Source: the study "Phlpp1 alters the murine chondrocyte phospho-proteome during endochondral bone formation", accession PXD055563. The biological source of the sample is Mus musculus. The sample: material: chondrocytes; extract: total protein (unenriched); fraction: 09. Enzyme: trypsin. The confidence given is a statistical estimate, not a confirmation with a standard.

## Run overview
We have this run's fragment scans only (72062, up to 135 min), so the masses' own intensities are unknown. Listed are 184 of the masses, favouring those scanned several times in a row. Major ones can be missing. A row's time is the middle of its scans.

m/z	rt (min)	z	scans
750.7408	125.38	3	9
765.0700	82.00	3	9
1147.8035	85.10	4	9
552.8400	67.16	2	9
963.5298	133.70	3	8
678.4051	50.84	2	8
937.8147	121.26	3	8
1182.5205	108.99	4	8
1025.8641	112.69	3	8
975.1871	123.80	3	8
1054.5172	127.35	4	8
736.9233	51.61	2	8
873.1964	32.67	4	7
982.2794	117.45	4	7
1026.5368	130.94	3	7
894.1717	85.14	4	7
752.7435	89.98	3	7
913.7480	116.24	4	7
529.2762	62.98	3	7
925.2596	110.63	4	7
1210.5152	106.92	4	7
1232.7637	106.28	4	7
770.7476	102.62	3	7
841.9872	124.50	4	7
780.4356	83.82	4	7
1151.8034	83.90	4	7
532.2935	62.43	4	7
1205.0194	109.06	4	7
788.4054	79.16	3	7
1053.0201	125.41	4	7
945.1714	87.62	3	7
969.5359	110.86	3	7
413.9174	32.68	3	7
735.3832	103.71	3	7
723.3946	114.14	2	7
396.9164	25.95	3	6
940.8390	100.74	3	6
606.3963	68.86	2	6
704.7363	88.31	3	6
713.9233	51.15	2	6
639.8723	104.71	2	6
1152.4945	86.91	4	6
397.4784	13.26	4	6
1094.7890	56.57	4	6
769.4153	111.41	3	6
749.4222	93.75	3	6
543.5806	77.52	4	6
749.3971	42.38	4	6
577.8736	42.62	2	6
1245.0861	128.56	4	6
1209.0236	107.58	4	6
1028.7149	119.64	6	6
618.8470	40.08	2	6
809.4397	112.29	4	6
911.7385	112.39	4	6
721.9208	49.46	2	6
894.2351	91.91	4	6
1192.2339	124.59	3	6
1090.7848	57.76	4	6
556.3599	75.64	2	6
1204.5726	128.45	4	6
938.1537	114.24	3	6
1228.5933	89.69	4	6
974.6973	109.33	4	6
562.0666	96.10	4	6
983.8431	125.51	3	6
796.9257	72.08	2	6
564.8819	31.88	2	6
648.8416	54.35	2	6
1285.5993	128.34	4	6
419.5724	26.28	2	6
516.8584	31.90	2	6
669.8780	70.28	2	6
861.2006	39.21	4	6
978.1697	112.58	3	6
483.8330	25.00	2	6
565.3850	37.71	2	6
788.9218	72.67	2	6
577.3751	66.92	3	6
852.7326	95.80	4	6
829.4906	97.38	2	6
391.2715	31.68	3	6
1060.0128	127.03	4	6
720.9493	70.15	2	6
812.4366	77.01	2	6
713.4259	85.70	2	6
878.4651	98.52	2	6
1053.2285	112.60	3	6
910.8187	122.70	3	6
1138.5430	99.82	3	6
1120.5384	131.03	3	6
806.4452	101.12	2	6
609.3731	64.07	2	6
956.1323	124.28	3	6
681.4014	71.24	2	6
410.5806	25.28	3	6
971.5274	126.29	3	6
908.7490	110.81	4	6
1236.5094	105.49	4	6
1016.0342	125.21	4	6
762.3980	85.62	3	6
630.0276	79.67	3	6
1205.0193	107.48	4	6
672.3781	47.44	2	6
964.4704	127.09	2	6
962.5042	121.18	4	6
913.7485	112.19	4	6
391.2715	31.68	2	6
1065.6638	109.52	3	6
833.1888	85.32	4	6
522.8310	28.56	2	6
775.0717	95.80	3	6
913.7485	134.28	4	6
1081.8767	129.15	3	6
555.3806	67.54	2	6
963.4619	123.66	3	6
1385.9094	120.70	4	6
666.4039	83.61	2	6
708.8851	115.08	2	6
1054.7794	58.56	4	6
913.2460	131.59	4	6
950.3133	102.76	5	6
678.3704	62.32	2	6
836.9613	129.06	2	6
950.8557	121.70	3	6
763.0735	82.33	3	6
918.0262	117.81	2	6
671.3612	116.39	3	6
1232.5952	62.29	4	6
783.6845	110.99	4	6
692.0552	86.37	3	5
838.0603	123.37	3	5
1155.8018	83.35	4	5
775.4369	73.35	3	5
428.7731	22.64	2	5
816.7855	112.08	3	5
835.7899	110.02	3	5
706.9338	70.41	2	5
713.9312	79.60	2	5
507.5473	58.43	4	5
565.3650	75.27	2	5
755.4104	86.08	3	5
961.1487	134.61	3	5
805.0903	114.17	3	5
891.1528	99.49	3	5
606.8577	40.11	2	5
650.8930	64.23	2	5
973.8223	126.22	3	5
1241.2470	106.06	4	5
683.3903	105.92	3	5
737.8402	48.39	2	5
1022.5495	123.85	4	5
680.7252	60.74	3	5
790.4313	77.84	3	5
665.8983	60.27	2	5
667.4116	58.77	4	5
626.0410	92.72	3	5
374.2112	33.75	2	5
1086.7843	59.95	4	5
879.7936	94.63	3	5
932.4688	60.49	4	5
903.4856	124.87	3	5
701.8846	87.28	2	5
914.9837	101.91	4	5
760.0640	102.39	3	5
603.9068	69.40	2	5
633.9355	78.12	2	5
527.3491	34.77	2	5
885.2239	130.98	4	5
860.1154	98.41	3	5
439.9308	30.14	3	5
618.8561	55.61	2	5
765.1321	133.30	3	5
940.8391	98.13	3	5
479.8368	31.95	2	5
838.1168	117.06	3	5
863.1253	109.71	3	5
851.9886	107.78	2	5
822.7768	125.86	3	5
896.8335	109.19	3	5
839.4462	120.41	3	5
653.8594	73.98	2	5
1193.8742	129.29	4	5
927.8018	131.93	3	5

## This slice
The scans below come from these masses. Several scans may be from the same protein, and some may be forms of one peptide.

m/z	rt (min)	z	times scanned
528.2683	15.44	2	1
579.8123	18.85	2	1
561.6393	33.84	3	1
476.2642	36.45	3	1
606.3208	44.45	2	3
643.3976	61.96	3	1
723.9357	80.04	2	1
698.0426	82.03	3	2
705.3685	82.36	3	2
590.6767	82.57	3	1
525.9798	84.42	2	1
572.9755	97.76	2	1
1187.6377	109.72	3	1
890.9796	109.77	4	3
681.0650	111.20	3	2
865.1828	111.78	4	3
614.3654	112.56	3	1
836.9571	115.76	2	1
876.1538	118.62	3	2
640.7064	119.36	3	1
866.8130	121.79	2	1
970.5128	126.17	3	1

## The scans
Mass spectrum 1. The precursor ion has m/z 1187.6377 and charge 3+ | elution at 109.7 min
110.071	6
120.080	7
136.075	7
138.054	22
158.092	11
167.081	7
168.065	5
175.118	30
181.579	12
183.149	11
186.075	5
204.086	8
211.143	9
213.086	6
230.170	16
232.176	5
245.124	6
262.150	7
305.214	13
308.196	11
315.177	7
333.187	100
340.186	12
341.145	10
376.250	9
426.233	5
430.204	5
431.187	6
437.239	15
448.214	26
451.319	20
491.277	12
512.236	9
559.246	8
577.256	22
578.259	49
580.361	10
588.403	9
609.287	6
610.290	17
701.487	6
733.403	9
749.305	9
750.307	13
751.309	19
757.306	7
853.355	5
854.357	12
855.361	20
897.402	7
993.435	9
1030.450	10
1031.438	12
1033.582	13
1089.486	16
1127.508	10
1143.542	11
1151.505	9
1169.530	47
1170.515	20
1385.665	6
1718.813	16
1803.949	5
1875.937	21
Call: [TMTpro]-ADLEPESFRPNLSDPSELLLPDQIEK[TMTpro]
Probability: 0.90
Protein: Oxidation resistance protein 1 (Oxr1, Q4KMM3)
What each peak is: y_1 (451.319) | y_2 (580.361) | y_6 (1033.582) | b_1 (376.250) | b_2 (491.277) | b_4 (733.403) | b_14 (1875.937) | F immonium (120.080) | intact tag (305.214)

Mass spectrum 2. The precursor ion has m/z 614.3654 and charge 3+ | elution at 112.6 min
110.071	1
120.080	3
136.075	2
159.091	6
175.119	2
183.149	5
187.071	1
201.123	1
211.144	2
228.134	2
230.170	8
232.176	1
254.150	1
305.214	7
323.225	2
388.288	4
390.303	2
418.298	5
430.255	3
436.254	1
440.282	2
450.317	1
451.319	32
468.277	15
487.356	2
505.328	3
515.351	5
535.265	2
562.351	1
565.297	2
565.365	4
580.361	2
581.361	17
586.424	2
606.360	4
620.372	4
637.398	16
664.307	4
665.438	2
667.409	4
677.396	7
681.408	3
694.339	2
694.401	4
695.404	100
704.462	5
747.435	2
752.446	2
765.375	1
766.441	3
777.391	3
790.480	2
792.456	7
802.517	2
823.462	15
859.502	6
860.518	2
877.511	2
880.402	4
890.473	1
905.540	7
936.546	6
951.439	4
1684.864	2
Call: [TMTpro]-YLNPLLGEWK[TMTpro]
Probability: 0.99
Protein: Kelch-like protein 22 (Klhl22, Q99JN2)
What each peak is: y_1 (451.319) | y_2 (637.398) | y_3 (766.441) | y_4 (823.462) | y_5 (936.546) | b_1 (468.277) | b_2 (581.361) | b_3 (695.404) | b_4 (792.456) | b_5 (905.540) | y_2-17 (620.372) | b_3-18 (677.396) | a_1 (440.282) | a_3 (667.409) | internal-PL-28 (183.149) | internal-GE (187.071) | internal-PL (211.144) | internal-LN (228.134) | Y immonium (136.075) | W immonium (159.091) | intact tag (305.214)

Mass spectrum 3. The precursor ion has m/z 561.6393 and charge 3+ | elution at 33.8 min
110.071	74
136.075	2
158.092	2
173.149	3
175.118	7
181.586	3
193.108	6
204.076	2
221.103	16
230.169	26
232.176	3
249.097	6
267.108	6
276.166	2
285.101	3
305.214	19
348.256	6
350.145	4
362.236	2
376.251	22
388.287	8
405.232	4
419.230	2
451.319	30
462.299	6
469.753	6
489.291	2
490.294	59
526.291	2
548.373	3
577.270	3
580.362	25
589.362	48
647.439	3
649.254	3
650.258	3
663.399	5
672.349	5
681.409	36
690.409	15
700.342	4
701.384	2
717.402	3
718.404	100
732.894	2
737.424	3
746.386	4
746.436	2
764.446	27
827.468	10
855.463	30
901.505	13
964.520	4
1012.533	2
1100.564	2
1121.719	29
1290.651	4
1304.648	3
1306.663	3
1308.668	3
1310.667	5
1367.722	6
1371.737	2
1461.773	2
Call: [TMTpro]-ANVEHM[Oxidation]TEK[TMTpro]
Probability: 0.99
Protein: ATP-dependent 6-phosphofructokinase, liver type (Pfkl, P12382)
What each peak is: y_1 (451.319) | y_2 (580.362) | y_3 (681.409) | b_1 (376.251) | b_2 (490.294) | b_3 (589.362) | b_4 (718.404) | b_5 (855.463) | y_3-18 (663.399) | y_4-64 (764.446) | y_5-64 (901.505) | b_4-17 (701.384) | b_5-18^2+ (419.230) | a_1 (348.256) | a_2 (462.299) | a_4 (690.409) | a_5 (827.468) | internal-EH-18 (249.097) | internal-EH (267.108) | internal-HM[Oxidation] (285.101) | H immonium (110.071) | intact tag (305.214)

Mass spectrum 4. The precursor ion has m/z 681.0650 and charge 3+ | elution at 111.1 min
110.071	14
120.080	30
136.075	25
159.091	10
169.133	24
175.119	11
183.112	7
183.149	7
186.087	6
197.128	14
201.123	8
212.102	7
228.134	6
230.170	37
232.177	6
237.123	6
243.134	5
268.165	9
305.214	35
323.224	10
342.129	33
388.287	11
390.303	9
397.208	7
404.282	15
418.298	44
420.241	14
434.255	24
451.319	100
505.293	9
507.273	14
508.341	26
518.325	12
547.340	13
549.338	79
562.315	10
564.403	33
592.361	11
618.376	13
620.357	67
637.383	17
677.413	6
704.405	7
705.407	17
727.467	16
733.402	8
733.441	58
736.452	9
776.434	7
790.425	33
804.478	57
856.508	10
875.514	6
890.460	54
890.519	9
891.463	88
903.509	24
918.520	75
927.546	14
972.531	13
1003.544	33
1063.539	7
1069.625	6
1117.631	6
Call: [TMTpro]-DSLLANPVAEYLK[TMTpro]
Probability: 0.99
Protein: Adenylyl cyclase-associated protein 1 (Cap1, P40124)
What each peak is: y_1 (451.319) | y_2 (564.403) | y_3 (727.467) | y_4 (856.508) | y_5 (927.546) | b_1 (420.241) | b_2 (507.273) | b_3 (620.357) | b_4 (733.441) | b_5 (804.478) | b_6 (918.520) | y_6-17^2+ (505.293) | a_3 (592.361) | a_6 (890.519) | internal-PVA (268.165) | internal-PVAE (397.208) | Y immonium (136.075) | intact tag (305.214)

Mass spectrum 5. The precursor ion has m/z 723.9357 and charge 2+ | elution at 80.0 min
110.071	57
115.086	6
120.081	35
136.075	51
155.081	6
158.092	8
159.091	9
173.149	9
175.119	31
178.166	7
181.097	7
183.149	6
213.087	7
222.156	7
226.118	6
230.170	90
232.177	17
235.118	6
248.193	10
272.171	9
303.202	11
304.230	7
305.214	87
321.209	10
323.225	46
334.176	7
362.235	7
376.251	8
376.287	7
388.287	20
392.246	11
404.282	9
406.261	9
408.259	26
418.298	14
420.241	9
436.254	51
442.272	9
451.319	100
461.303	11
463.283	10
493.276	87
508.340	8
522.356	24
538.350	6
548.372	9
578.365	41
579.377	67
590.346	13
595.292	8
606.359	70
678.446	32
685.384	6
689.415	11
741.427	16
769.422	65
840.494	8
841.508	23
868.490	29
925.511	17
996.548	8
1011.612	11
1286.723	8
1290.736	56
Call: [TMTpro]-MGIYVGAK[TMTpro]
Probability: 0.99
Protein: ATP-dependent 6-phosphofructokinase, liver type (Pfkl, P12382)
What each peak is: y_1 (451.319) | y_2 (522.356) | y_3 (579.377) | y_4 (678.446) | y_5 (841.508) | y_7 (1011.612) | b_1 (436.254) | b_2 (493.276) | b_3 (606.359) | b_4 (769.422) | b_5 (868.490) | b_6 (925.511) | b_7 (996.548) | a_1 (408.259) | a_3 (578.365) | a_4 (741.427) | a_5 (840.494) | internal-GIY (334.176) | Y immonium (136.075) | intact tag (305.214)

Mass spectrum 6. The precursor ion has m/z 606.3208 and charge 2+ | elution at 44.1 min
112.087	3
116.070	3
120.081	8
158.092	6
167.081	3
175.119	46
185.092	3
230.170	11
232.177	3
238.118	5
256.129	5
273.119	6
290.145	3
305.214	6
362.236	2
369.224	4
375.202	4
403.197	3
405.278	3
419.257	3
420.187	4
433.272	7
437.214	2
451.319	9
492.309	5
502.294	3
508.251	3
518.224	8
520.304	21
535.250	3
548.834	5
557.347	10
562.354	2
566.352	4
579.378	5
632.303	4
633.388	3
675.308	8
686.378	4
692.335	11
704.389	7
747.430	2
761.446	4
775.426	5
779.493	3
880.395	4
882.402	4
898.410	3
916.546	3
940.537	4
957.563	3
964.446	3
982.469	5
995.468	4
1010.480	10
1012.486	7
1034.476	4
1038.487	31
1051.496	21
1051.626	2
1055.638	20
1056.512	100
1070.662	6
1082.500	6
Call: [TMTpro]-GGTPSAFDR
Probability: 0.99
Protein: ATP-dependent 6-phosphofructokinase, liver type (Pfkl, P12382) (or a close relative)
What each peak is: y_1 (175.119) | y_2 (290.145) | y_3 (437.214) | y_4 (508.251) | y_6 (692.335) | b_1 (362.236) | b_2 (419.257) | b_3 (520.304) | b_5 (704.389) | b_6 (775.426) | y_1-17 (158.092) | y_2-17 (273.119) | y_3-17 (420.187) | y_6-17 (675.308) | b_3-18 (502.294) | b_5-18 (686.378) | a_3 (492.309) | a_6 (747.430) | internal-GTP-18 (238.118) | internal-GTP (256.129) | internal-PSAF (403.197) | internal-PSAFD (518.224) | R-17 immonium (112.087) | F immonium (120.081) | intact tag (305.214)

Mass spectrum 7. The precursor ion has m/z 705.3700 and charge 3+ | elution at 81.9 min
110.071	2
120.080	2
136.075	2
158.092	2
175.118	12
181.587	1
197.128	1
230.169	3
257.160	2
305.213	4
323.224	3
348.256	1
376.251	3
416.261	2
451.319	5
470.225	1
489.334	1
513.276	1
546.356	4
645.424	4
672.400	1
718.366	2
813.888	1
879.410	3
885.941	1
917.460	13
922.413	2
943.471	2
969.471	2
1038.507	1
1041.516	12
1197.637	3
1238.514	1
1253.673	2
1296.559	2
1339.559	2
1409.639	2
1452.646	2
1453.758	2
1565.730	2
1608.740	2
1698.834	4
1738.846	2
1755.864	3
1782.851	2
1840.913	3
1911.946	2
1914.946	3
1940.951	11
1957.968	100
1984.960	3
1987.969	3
Call: [TMTpro]-AIGVLTSGGDAQGMNAAVR plus a sodium ion in place of a proton (+21.982 Da), site not determined
Probability: 0.90
Protein: ATP-dependent 6-phosphofructokinase, liver type (Pfkl, P12382) (or a close relative)
What each peak is: y_1 (175.118) | y_4 (416.261) | y_7 (718.366) | y_9 (917.460) | y_18 (1738.846) | b_1 (376.251) | b_2 (489.334) | b_3 (546.356) | b_4 (645.424) | b_10 (1197.637) | b_13 (1453.758) | b_15 (1698.834) | b_17 (1840.913) | y_1-17 (158.092) | y_2-17 (257.160) | y_5-17 (513.276) | y_13-17 (1238.514) | y_14-17 (1339.559) | y_15-17 (1452.646) | y_17-17 (1608.740) | a_1 (348.256) | intact tag (305.213)

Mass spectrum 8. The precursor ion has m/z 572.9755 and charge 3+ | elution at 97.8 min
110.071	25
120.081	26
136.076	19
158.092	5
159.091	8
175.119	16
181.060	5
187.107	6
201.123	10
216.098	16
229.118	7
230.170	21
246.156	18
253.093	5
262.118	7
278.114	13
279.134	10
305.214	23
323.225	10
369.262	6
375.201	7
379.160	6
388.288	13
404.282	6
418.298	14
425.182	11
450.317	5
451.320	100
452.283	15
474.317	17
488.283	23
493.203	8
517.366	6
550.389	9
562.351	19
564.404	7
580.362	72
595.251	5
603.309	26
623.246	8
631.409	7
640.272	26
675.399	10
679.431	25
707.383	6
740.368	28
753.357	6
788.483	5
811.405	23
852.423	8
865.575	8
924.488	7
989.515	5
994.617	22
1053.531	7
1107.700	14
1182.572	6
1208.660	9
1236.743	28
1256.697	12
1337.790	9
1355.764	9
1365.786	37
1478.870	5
Call: SQYNFIADVVEK[TMTpro]
Probability: 0.99
Protein: Serine protease HTRA2, mitochondrial (Htra2, Q9JIY5)
What each peak is: y_1 (451.320) | y_2 (580.362) | y_3 (679.431) | b_2 (216.098) | b_3 (379.160) | b_4 (493.203) | b_5 (640.272) | b_6 (753.357) | y_2-18 (562.351) | b_5-17 (623.246) | internal-NFI (375.201) | internal-YNF (425.182) | F immonium (120.081) | Y immonium (136.076) | intact tag (305.214)

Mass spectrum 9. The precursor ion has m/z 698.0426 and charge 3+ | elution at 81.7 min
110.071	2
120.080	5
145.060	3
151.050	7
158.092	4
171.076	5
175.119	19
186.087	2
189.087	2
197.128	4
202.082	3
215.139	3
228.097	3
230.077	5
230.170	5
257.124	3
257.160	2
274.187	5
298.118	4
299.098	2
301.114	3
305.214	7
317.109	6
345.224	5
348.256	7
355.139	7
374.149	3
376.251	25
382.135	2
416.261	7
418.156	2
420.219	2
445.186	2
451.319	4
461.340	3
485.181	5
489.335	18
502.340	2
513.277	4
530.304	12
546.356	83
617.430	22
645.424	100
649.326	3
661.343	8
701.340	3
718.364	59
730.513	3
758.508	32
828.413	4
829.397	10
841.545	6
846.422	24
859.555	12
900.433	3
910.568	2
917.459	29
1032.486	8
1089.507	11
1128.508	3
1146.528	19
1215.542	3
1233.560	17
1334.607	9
Compared with scan 7, this peptide measures about 21.98 Da lighter. Recurring here: scan 7's b_1, b_2, b_3, b_4, y_1, y_4, y_7 and y_9.
Call: [TMTpro]-AIGVLTSGGDAQGMNAAVR
Probability: 0.99
Protein: ATP-dependent 6-phosphofructokinase, liver type (Pfkl, P12382) (or a close relative)
What each peak is: y_1 (175.119) | y_2 (274.187) | y_3 (345.224) | y_4 (416.261) | y_5 (530.304) | y_6 (661.343) | y_7 (718.364) | y_8 (846.422) | y_9 (917.459) | y_10 (1032.486) | y_11 (1089.507) | y_12 (1146.528) | y_13 (1233.560) | y_14 (1334.607) | b_1 (376.251) | b_2 (489.335) | b_3 (546.356) | b_4 (645.424) | b_5 (758.508) | b_6 (859.555) | y_1-17 (158.092) | y_2-17 (257.160) | y_5-17 (513.277) | y_7-17 (701.340) | y_8-17 (829.397) | y_9-17 (900.433) | y_13-18 (1215.542) | b_6-18 (841.545) | a_1 (348.256) | a_2 (461.340) | a_4 (617.430) | a_5 (730.513) | internal-SG (145.060) | internal-TS-18 (171.076) | internal-QG (186.087) | internal-TS (189.087) | internal-LT-18 (197.128) | internal-SGG (202.082) | internal-LT (215.139) | internal-GGD (230.077) | internal-AQG (257.124) | internal-GGDA (301.114) | internal-SGGD (317.109) | internal-GMNA (374.149) | intact tag (305.214)

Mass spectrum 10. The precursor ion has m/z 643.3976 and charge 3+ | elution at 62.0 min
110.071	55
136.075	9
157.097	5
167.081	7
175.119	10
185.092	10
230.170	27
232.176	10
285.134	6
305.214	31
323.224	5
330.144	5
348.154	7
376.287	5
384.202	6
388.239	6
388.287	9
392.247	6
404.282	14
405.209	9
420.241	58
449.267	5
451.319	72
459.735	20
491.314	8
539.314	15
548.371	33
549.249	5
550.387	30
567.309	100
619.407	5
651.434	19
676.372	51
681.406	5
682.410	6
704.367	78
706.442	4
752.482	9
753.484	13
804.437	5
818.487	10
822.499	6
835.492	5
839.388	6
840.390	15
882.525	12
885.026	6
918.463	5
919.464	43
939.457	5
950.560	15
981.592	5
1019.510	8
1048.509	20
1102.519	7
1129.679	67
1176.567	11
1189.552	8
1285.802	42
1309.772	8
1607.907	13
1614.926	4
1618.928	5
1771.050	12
Call: [TMTpro]-SGPK[TMTpro]PFSAPK[TMTpro]
Probability: 0.90
Protein: Adenylyl cyclase-associated protein 1 (Cap1, P40124)
What each peak is: y_1 (451.319) | y_2 (548.371) | y_3 (619.407) | y_4 (706.442) | y_6 (950.560) | b_1 (392.247) | b_2 (449.267) | b_7 (1309.772) | y_5-18 (835.492) | intact tag (305.214)

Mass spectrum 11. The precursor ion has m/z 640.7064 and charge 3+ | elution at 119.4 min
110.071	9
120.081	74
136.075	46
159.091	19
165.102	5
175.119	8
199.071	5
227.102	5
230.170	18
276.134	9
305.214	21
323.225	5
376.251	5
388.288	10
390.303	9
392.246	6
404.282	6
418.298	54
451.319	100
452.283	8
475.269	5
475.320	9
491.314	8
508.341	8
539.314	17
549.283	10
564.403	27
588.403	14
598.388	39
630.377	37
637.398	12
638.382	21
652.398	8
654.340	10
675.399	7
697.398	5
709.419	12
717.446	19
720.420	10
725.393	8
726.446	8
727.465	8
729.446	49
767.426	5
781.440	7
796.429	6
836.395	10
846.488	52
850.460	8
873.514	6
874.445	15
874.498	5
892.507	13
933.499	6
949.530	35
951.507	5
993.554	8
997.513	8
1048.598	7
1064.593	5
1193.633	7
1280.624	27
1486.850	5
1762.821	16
Call: [TMTpro]-IGIEEFAEYLK[TMTpro]
Probability: 0.99
Protein: Lysophosphatidylcholine acyltransferase 2 (Lpcat2, Q8BYI6)
What each peak is: y_1 (451.319) | y_2 (564.403) | y_3 (727.465) | b_1 (418.298) | b_2 (475.320) | b_3 (588.403) | b_4 (717.446) | b_5 (846.488) | b_6 (993.554) | b_7 (1064.593) | b_8 (1193.633) | a_1 (390.303) | F immonium (120.081) | Y immonium (136.075) | intact tag (305.214)

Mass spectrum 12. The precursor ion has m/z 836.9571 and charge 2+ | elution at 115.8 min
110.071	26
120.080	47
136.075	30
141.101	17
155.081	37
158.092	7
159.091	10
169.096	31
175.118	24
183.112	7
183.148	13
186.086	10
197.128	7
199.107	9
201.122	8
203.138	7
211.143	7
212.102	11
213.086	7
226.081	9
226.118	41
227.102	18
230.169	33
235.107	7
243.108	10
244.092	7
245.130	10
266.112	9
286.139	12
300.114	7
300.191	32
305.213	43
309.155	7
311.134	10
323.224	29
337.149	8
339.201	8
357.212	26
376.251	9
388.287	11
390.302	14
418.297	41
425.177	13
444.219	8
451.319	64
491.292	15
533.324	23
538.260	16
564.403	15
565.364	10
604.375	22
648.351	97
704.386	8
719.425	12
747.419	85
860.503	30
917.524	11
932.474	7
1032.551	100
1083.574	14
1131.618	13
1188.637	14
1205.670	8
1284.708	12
Call: [TMTpro]-LDDVLGDVGQGPAL
Probability: 0.99
Protein: O-phosphoseryl-tRNA(Sec) selenium transferase (Sepsecs, Q6P6M7)
What each peak is: y_2 (203.138) | y_3 (300.191) | y_4 (357.212) | b_1 (418.297) | b_2 (533.324) | b_3 (648.351) | b_4 (747.419) | b_5 (860.503) | b_6 (917.524) | b_7 (1032.551) | b_8 (1131.618) | b_9 (1188.637) | y_4-18 (339.201) | a_1 (390.302) | a_4 (719.425) | internal-GPA (226.118) | internal-GQG (243.108) | internal-LGD (286.139) | intact tag (305.213)

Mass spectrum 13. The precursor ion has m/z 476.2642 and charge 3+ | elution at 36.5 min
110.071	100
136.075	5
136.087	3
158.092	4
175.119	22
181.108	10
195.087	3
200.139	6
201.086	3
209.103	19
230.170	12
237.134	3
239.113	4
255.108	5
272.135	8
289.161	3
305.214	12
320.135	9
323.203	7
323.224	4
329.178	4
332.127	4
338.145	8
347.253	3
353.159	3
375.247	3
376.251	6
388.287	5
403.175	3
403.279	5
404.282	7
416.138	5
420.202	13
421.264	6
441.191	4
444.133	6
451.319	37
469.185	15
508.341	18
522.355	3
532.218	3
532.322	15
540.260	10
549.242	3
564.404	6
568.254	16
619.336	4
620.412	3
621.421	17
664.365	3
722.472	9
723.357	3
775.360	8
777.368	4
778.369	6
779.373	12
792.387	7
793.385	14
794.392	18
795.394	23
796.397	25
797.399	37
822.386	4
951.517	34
Call: HAEMVHTGLK[TMTpro]
Probability: 0.99
Protein: Adenylyl cyclase-associated protein 1 (Cap1, P40124)
What each peak is: y_1 (451.319) | y_2 (564.404) | y_3 (621.421) | y_4 (722.472) | b_2 (209.103) | b_3 (338.145) | b_4 (469.185) | b_5 (568.254) | b_6^2+ (353.159) | y_5-18^2+ (421.264) | b_3-18 (320.135) | a_2 (181.108) | a_4 (441.191) | a_5 (540.260) | internal-AEM (332.127) | H immonium (110.071) | intact tag (305.214)

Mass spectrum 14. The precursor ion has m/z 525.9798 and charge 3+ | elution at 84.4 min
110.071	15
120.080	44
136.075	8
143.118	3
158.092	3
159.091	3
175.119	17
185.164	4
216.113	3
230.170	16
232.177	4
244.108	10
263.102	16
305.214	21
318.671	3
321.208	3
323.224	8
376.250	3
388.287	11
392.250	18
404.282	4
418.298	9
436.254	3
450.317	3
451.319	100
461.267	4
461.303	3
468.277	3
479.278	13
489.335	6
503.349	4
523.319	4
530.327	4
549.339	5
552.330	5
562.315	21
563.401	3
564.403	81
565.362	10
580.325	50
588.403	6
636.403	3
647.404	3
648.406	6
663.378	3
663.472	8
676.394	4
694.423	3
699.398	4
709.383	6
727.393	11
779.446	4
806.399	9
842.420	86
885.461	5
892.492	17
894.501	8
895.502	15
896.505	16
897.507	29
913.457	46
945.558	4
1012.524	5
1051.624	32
Call: [TMTpro]-SSTFDAVLK[TMTpro]
Probability: 0.99
Protein: Ras-related protein Rab-32 (Rab32, Q9CZE3)
What each peak is: y_1 (451.319) | y_2 (564.403) | y_3 (663.472) | b_1 (392.250) | b_2 (479.278) | b_3 (580.325) | b_4 (727.393) | b_5 (842.420) | b_6 (913.457) | b_7 (1012.524) | b_2-18 (461.267) | b_3-18 (562.315) | b_4-18 (709.383) | a_3 (552.330) | a_4 (699.398) | a_6 (885.461) | internal-FD (263.102) | F immonium (120.080) | intact tag (305.214)

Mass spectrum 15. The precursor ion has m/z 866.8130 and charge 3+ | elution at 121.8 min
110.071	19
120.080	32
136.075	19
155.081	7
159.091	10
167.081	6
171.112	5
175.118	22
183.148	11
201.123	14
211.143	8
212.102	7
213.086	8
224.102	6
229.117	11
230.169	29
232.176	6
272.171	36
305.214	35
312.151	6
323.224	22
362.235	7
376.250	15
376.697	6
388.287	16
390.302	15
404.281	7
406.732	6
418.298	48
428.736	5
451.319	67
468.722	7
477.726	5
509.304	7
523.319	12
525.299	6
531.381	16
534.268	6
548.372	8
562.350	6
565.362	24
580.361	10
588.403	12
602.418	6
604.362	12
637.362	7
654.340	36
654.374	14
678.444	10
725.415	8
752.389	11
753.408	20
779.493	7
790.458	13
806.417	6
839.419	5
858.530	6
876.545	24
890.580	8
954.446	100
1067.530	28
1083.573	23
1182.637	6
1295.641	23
Call: [TMTpro]-AFNDSDIIDILSNPTLNK[TMTpro]
Probability: 0.99
Protein: Fidgetin-like protein 1 (Fignl1, Q8BPY9)
What each peak is: y_1 (451.319) | y_2 (565.362) | y_3 (678.444) | y_4 (779.493) | y_5 (876.545) | b_1 (376.250) | b_2 (523.319) | b_3 (637.362) | b_4 (752.389) | b_5 (839.419) | b_6 (954.446) | b_7 (1067.530) | b_9 (1295.641) | y_5-18 (858.530) | F immonium (120.080) | intact tag (305.214)

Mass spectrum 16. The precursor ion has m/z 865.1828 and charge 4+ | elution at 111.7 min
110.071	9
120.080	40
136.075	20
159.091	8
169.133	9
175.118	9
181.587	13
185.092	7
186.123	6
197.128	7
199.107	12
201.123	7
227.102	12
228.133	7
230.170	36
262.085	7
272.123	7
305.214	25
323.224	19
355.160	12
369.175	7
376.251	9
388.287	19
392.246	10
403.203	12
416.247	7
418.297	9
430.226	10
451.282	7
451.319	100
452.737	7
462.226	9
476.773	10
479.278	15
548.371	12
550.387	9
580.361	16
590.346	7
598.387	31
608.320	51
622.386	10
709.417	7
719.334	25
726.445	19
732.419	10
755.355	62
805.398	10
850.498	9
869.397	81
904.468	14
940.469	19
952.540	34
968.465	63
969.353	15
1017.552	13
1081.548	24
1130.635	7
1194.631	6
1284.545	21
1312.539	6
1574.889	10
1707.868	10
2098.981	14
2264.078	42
Call: [TMTpro]-SSEM[Oxidation]NVLIPTEGGDFNEFPVPEQFK[TMTpro] and a sodium ion in place of a proton (+21.982 Da), position not fixed by the fragments
Probability: 0.90
Protein: Adenylyl cyclase-associated protein 1 (Cap1, P40124)
What each peak is: y_1 (451.319) | y_2 (598.387) | y_3 (726.445) | y_5 (952.540) | y_5^2+ (476.773) | y_11 (1707.868) | y_17 (2264.078) | b_1 (392.246) | b_2 (479.278) | b_3 (608.320) | b_4 (755.355) | b_5 (869.397) | b_6 (968.465) | b_7 (1081.548) | b_8 (1194.631) | y_3-17 (709.417) | b_5-64 (805.398) | b_6-64 (904.468) | b_7-64 (1017.552) | b_8-64 (1130.635) | b_17-64 (2098.981) | a_2 (451.282) | a_6 (940.469) | internal-PV-28 (169.133) | internal-PV (197.128) | internal-PT (199.107) | internal-PE (227.102) | internal-M[Oxidation]N (262.085) | internal-PEQ (355.160) | F immonium (120.080) | intact tag (305.214)

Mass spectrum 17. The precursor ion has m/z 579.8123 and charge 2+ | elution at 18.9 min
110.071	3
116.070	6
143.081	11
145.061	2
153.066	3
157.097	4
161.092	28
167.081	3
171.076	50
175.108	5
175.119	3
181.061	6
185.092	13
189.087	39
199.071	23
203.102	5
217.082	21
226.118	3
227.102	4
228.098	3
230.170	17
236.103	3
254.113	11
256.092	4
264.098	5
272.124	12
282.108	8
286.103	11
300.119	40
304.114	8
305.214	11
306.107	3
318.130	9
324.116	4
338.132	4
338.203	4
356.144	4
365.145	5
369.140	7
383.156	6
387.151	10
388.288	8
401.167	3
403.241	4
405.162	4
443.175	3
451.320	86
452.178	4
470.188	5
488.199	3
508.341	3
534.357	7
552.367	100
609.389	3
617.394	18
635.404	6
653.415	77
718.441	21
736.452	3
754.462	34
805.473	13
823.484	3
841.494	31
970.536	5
Call: TSESTTTK[TMTpro]
Probability: 0.99
Protein: Erbin (Erbin, Q80TH2)
What each peak is: y_1 (451.320) | y_2 (552.367) | y_3 (653.415) | y_4 (754.462) | y_5 (841.494) | y_6 (970.536) | b_2 (189.087) | b_3 (318.130) | b_4 (405.162) | y_2-18 (534.357) | y_3-18 (635.404) | y_4-18 (736.452) | y_5-18 (823.484) | b_2-18 (171.076) | b_3-18 (300.119) | b_4-18 (387.151) | b_5-18 (488.199) | a_2 (161.092) | internal-TT-28 (175.108) | internal-TT-18 (185.092) | internal-SE-18 (199.071) | internal-TT (203.102) | internal-SE (217.082) | internal-SES-18 (286.103) | internal-SES (304.114) | intact tag (305.214)

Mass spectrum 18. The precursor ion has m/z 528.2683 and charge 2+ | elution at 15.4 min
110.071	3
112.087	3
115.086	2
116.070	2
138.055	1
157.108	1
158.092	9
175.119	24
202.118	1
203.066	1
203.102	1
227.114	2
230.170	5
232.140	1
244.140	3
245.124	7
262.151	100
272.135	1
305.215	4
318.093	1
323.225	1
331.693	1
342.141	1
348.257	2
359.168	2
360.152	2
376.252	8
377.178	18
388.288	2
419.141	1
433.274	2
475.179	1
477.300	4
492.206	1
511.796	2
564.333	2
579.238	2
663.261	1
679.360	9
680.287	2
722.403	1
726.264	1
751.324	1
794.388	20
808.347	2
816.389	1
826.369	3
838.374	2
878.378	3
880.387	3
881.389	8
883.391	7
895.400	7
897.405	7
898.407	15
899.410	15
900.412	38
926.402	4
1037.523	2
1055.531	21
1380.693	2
Call: [TMTpro]-ATSDDSR
Probability: 0.99
Protein: Erbin (Erbin, Q80TH2)
What each peak is: y_1 (175.119) | y_2 (262.151) | y_3 (377.178) | y_4 (492.206) | y_5 (579.238) | y_6 (680.287) | b_1 (376.252) | b_2 (477.300) | b_3 (564.333) | b_4 (679.360) | b_5 (794.388) | y_1-18 (157.108) | y_1-17 (158.092) | y_2-18 (244.140) | y_2-17 (245.124) | y_3-18 (359.168) | y_3-17 (360.152) | y_4-17 (475.179) | y_6-17 (663.261) | a_1 (348.257) | parent (1055.531) | internal-SD (203.066) | internal-SDD (318.093) | internal-TSDD (419.141) | R-17 immonium (112.087) | intact tag (305.215)

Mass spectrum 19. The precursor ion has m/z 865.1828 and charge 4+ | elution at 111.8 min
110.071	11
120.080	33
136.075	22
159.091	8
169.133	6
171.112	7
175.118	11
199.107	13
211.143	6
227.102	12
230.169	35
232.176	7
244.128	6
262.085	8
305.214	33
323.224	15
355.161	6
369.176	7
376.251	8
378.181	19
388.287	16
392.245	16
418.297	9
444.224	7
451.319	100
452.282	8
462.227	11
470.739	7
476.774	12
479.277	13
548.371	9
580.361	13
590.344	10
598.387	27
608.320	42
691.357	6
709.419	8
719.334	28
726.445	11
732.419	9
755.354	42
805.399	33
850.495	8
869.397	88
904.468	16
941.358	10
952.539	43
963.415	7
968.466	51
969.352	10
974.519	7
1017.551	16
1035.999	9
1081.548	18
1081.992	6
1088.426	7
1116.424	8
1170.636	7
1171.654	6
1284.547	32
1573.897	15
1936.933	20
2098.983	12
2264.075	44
The same precursor as scan 16 and at about the same time. A modification may sit on another residue here, which would move the fragments between the two sites. The peaks in common include scan 16's b_6, b_7, y_1, y_2, y_3, y_5, y_5^2+ and y_17.
Call: [TMTpro]-SSEM[Oxidation]NVLIPTEGGDFNEFPVPEQFK[TMTpro] with a sodium ion in place of a proton (+21.982 Da); the site is not settled
Probability: 0.90
Protein: Adenylyl cyclase-associated protein 1 (Cap1, P40124)
What each peak is: y_1 (451.319) | y_2 (598.387) | y_3 (726.445) | y_5 (952.539) | y_5^2+ (476.774) | y_14 (1936.933) | y_17 (2264.075) | b_1 (392.245) | b_2 (479.277) | b_3 (608.320) | b_4 (755.354) | b_5 (869.397) | b_6 (968.466) | b_7 (1081.548) | y_3-17 (709.419) | b_4-64 (691.357) | b_5-64 (805.399) | b_6-64 (904.468) | b_7-64 (1017.551) | b_17-64 (2098.983) | internal-PT-28 (171.112) | internal-PT (199.107) | internal-IP (211.143) | internal-PE (227.102) | internal-M[Oxidation]N (262.085) | internal-PEQ (355.161) | F immonium (120.080) | intact tag (305.214)

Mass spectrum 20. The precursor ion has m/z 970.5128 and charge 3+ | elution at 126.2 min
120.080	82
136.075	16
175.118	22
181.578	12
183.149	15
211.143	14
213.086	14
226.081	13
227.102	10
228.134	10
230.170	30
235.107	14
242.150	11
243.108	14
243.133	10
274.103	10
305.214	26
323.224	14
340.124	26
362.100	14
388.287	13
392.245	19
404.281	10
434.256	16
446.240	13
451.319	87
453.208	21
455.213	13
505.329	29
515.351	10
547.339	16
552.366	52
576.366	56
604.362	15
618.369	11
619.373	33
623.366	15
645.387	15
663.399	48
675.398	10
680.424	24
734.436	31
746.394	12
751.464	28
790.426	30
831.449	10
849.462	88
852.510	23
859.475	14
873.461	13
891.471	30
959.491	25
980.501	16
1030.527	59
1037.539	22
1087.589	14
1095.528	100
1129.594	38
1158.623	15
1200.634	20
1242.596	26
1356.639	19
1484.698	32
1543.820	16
Call: [TMTpro]-EIGADTFSQLGSLQALDLSWNAIR
Probability: 0.99
Protein: Leucine-rich repeat-containing G-protein coupled receptor 6 (Lgr6, Q3UVD5)
What each peak is: y_1 (175.118) | y_6 (746.394) | y_7 (859.475) | y_9 (1087.589) | y_10 (1158.623) | y_14 (1543.820) | b_1 (434.256) | b_2 (547.339) | b_3 (604.362) | b_4 (675.398) | b_5 (790.426) | b_6 (891.471) | b_6-18 (873.461) | a_3 (576.366) | internal-IGA (242.150) | F immonium (120.080) | intact tag (305.214)
Probably co-isolated: [TMTpro]-SIASADMDFNQLEAFLTAQTK[TMTpro] [z=3] - y_1 (451.319) | b_2 (505.329) | y_2 (552.366) | b_4 (663.399) | y_3 (680.424) | b_5 (734.436) | y_4 (751.464) | b_6 (849.462) | y_5 (852.510) | b_7 (980.501) | b_8 (1095.528) | b_9 (1242.596) | b_10 (1356.639) | b_11 (1484.698)

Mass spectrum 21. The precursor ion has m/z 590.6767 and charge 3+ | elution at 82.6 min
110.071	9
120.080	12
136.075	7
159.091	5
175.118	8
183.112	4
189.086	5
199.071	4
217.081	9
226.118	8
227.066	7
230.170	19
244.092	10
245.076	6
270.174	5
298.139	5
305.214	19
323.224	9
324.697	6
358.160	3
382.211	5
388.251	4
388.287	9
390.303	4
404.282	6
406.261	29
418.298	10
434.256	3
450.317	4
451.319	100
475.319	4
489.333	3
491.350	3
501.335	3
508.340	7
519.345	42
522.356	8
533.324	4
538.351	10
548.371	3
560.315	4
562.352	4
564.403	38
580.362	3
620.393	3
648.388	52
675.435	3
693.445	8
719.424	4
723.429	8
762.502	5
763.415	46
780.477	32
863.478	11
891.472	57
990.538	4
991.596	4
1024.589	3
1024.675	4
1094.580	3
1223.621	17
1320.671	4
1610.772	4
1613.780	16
Call: [TMTpro]-TLEDQVSELK[TMTpro]
Probability: 0.99
Protein: Myosin-8 (Myh8, P13542) (or a close relative)
What each peak is: y_1 (451.319) | y_2 (564.403) | y_3 (693.445) | y_4 (780.477) | b_1 (406.261) | b_2 (519.345) | b_3 (648.388) | b_4 (763.415) | b_5 (891.472) | b_6 (990.538) | y_3-18 (675.435) | b_2-18 (501.335) | a_2 (491.350) | a_3 (620.393) | a_5 (863.478) | internal-SE-28 (189.086) | internal-SE-18 (199.071) | internal-SE (217.081) | internal-ED-18 (227.066) | internal-DQ (244.092) | internal-ED (245.076) | internal-LED (358.160) | intact tag (305.214)

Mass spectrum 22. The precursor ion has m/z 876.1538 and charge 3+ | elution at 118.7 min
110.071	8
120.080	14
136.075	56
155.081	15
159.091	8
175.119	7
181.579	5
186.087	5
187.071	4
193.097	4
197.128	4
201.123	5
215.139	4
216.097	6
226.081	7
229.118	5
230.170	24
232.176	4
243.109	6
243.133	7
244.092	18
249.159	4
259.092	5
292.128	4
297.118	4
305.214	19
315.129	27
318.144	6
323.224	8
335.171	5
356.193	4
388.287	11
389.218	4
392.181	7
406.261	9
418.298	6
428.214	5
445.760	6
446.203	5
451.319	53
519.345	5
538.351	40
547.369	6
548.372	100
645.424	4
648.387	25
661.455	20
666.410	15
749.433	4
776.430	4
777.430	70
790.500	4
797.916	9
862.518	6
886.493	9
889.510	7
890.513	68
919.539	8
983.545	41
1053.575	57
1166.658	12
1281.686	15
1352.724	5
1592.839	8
Call: [TMTpro]-TLEELYLDANQIEELPK[TMTpro]
Probability: 0.99
Protein: Erbin (Erbin, Q80TH2) (or a close relative)
What each peak is: y_1 (451.319) | y_2 (548.372) | y_3 (661.455) | y_4 (790.500) | y_5 (919.539) | b_1 (406.261) | b_2 (519.345) | b_3 (648.387) | b_4 (777.430) | b_5 (890.513) | b_6 (1053.575) | b_7 (1166.658) | b_8 (1281.686) | b_9 (1352.724) | a_4 (749.433) | a_5 (862.518) | internal-AN (186.087) | internal-DA (187.071) | internal-LD-28 (201.123) | internal-LE-28 (215.139) | internal-LD (229.118) | internal-NQ (243.109) | internal-LE (243.133) | internal-EE (259.092) | internal-NQI (356.193) | internal-YLD (392.181) | Y immonium (136.075) | intact tag (305.214)

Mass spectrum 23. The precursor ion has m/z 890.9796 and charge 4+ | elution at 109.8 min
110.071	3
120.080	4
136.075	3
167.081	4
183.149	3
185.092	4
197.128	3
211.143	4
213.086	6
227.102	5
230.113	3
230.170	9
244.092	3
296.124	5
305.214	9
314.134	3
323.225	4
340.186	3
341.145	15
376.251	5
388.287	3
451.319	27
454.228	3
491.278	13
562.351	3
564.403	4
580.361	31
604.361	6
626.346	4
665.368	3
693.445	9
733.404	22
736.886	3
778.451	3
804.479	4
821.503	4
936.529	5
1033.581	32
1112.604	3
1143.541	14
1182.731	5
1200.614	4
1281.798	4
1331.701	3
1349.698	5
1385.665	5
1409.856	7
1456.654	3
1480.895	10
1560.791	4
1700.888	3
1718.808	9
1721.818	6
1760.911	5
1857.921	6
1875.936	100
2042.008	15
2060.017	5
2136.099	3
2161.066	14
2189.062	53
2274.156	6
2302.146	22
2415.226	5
The same neutral mass as scan 1, in a different charge state and at about the same time. The peaks in common include that scan's b_1, b_2, b_4, b_14, y_1, y_2 and y_6.
Call: [TMTpro]-ADLEPESFRPNLSDPSELLLPDQIEK[TMTpro]
Probability: 0.99
Protein: Oxidation resistance protein 1 (Oxr1, Q4KMM3)
What each peak is: y_1 (451.319) | y_2 (580.361) | y_3 (693.445) | y_4 (821.503) | y_5 (936.529) | y_6 (1033.581) | b_1 (376.251) | b_2 (491.278) | b_3 (604.361) | b_4 (733.404) | b_9 (1349.698) | b_11 (1560.791) | b_13 (1760.911) | b_14 (1875.936) | b_16 (2060.017) | b_17 (2189.062) | b_18 (2302.146) | b_19 (2415.226) | y_2-18 (562.351) | y_4-17 (804.479) | b_14-18 (1857.921) | b_16-18 (2042.008) | a_17 (2161.066) | a_18 (2274.156) | internal-PS-18 (167.081) | internal-LP-28 (183.149) | internal-PS (185.092) | internal-LP (211.143) | internal-DP (213.086) | internal-EP (227.102) | internal-DQ (244.092) | internal-PES-18 (296.124) | internal-PES (314.134) | internal-LEP (340.186) | internal-PDQ (341.145) | internal-LPDQ (454.228) | F immonium (120.080) | intact tag (305.214)

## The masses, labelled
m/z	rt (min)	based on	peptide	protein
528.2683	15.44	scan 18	[TMTpro]-ATSDDSR	Erbin
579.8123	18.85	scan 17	TSESTTTK[TMTpro]	Erbin
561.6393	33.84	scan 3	[TMTpro]-ANVEHM[Oxidation]TEK[TMTpro]	Pfkl
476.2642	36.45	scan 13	HAEMVHTGLK[TMTpro]	Cap1
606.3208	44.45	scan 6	[TMTpro]-GGTPSAFDR	Pfkl (or a close relative)
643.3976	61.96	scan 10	[TMTpro]-SGPK[TMTpro]PFSAPK[TMTpro]	Cap1
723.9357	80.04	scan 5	[TMTpro]-MGIYVGAK[TMTpro]	Pfkl
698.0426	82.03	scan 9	[TMTpro]-AIGVLTSGGDAQGMNAAVR	Pfkl (or a close relative)
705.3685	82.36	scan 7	[TMTpro]-AIGVLTSGGDAQGMNAAVR, carrying a sodium ion in place of a proton (+21.982 Da) at an undetermined site	Pfkl (or a close relative)
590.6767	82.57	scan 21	[TMTpro]-TLEDQVSELK[TMTpro]	Myh8 (or a close relative)
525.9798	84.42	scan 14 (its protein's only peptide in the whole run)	[TMTpro]-SSTFDAVLK[TMTpro]	Rab32 (rests on one peptide)
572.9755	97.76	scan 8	SQYNFIADVVEK[TMTpro]	Htra2
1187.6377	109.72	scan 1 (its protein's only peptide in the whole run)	[TMTpro]-ADLEPESFRPNLSDPSELLLPDQIEK[TMTpro]	Oxr1 (rests on one peptide)
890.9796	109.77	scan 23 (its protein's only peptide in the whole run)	[TMTpro]-ADLEPESFRPNLSDPSELLLPDQIEK[TMTpro]	Oxr1 (rests on one peptide)
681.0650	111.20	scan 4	[TMTpro]-DSLLANPVAEYLK[TMTpro]	Cap1
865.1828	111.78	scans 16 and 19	[TMTpro]-SSEM[Oxidation]NVLIPTEGGDFNEFPVPEQFK[TMTpro] plus a sodium ion in place of a proton (+21.982 Da), site not determined	Cap1
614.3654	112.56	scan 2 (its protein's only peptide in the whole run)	[TMTpro]-YLNPLLGEWK[TMTpro]	Klhl22 (rests on one peptide)
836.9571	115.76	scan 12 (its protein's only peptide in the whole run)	[TMTpro]-LDDVLGDVGQGPAL	Sepsecs (rests on one peptide)
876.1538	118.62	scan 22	[TMTpro]-TLEELYLDANQIEELPK[TMTpro]	Erbin (or a close relative)
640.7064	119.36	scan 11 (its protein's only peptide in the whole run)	[TMTpro]-IGIEEFAEYLK[TMTpro]	Lpcat2 (rests on one peptide)
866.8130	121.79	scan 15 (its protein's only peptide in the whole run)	[TMTpro]-AFNDSDIIDILSNPTLNK[TMTpro]	Fignl1 (rests on one peptide)
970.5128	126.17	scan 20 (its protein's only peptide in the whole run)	[TMTpro]-EIGADTFSQLGSLQALDLSWNAIR	Lgr6 (rests on one peptide)

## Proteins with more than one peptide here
- Scans 3, 5, 6, 7 and 9: 4 peptides of ATP-dependent 6-phosphofructokinase, liver type (Pfkl, P12382). These scans cover residues 17-35, 40-47, 302-310 and 606-614 of its 780 residues. 2 of the peptides could also come from a close relative.
- Scans 4, 10, 13, 16 and 19: 4 peptides of Adenylyl cyclase-associated protein 1 (Cap1, P40124). These scans cover residues 47-59, 71-80, 294-303 and 433-457 of its 474 residues.
- Scans 17, 18 and 22: 3 peptides of Erbin (Erbin, Q80TH2). These scans cover residues 47-63, 535-542 and 749-755 of its 1402 residues. 1 of the peptides could also come from a close relative.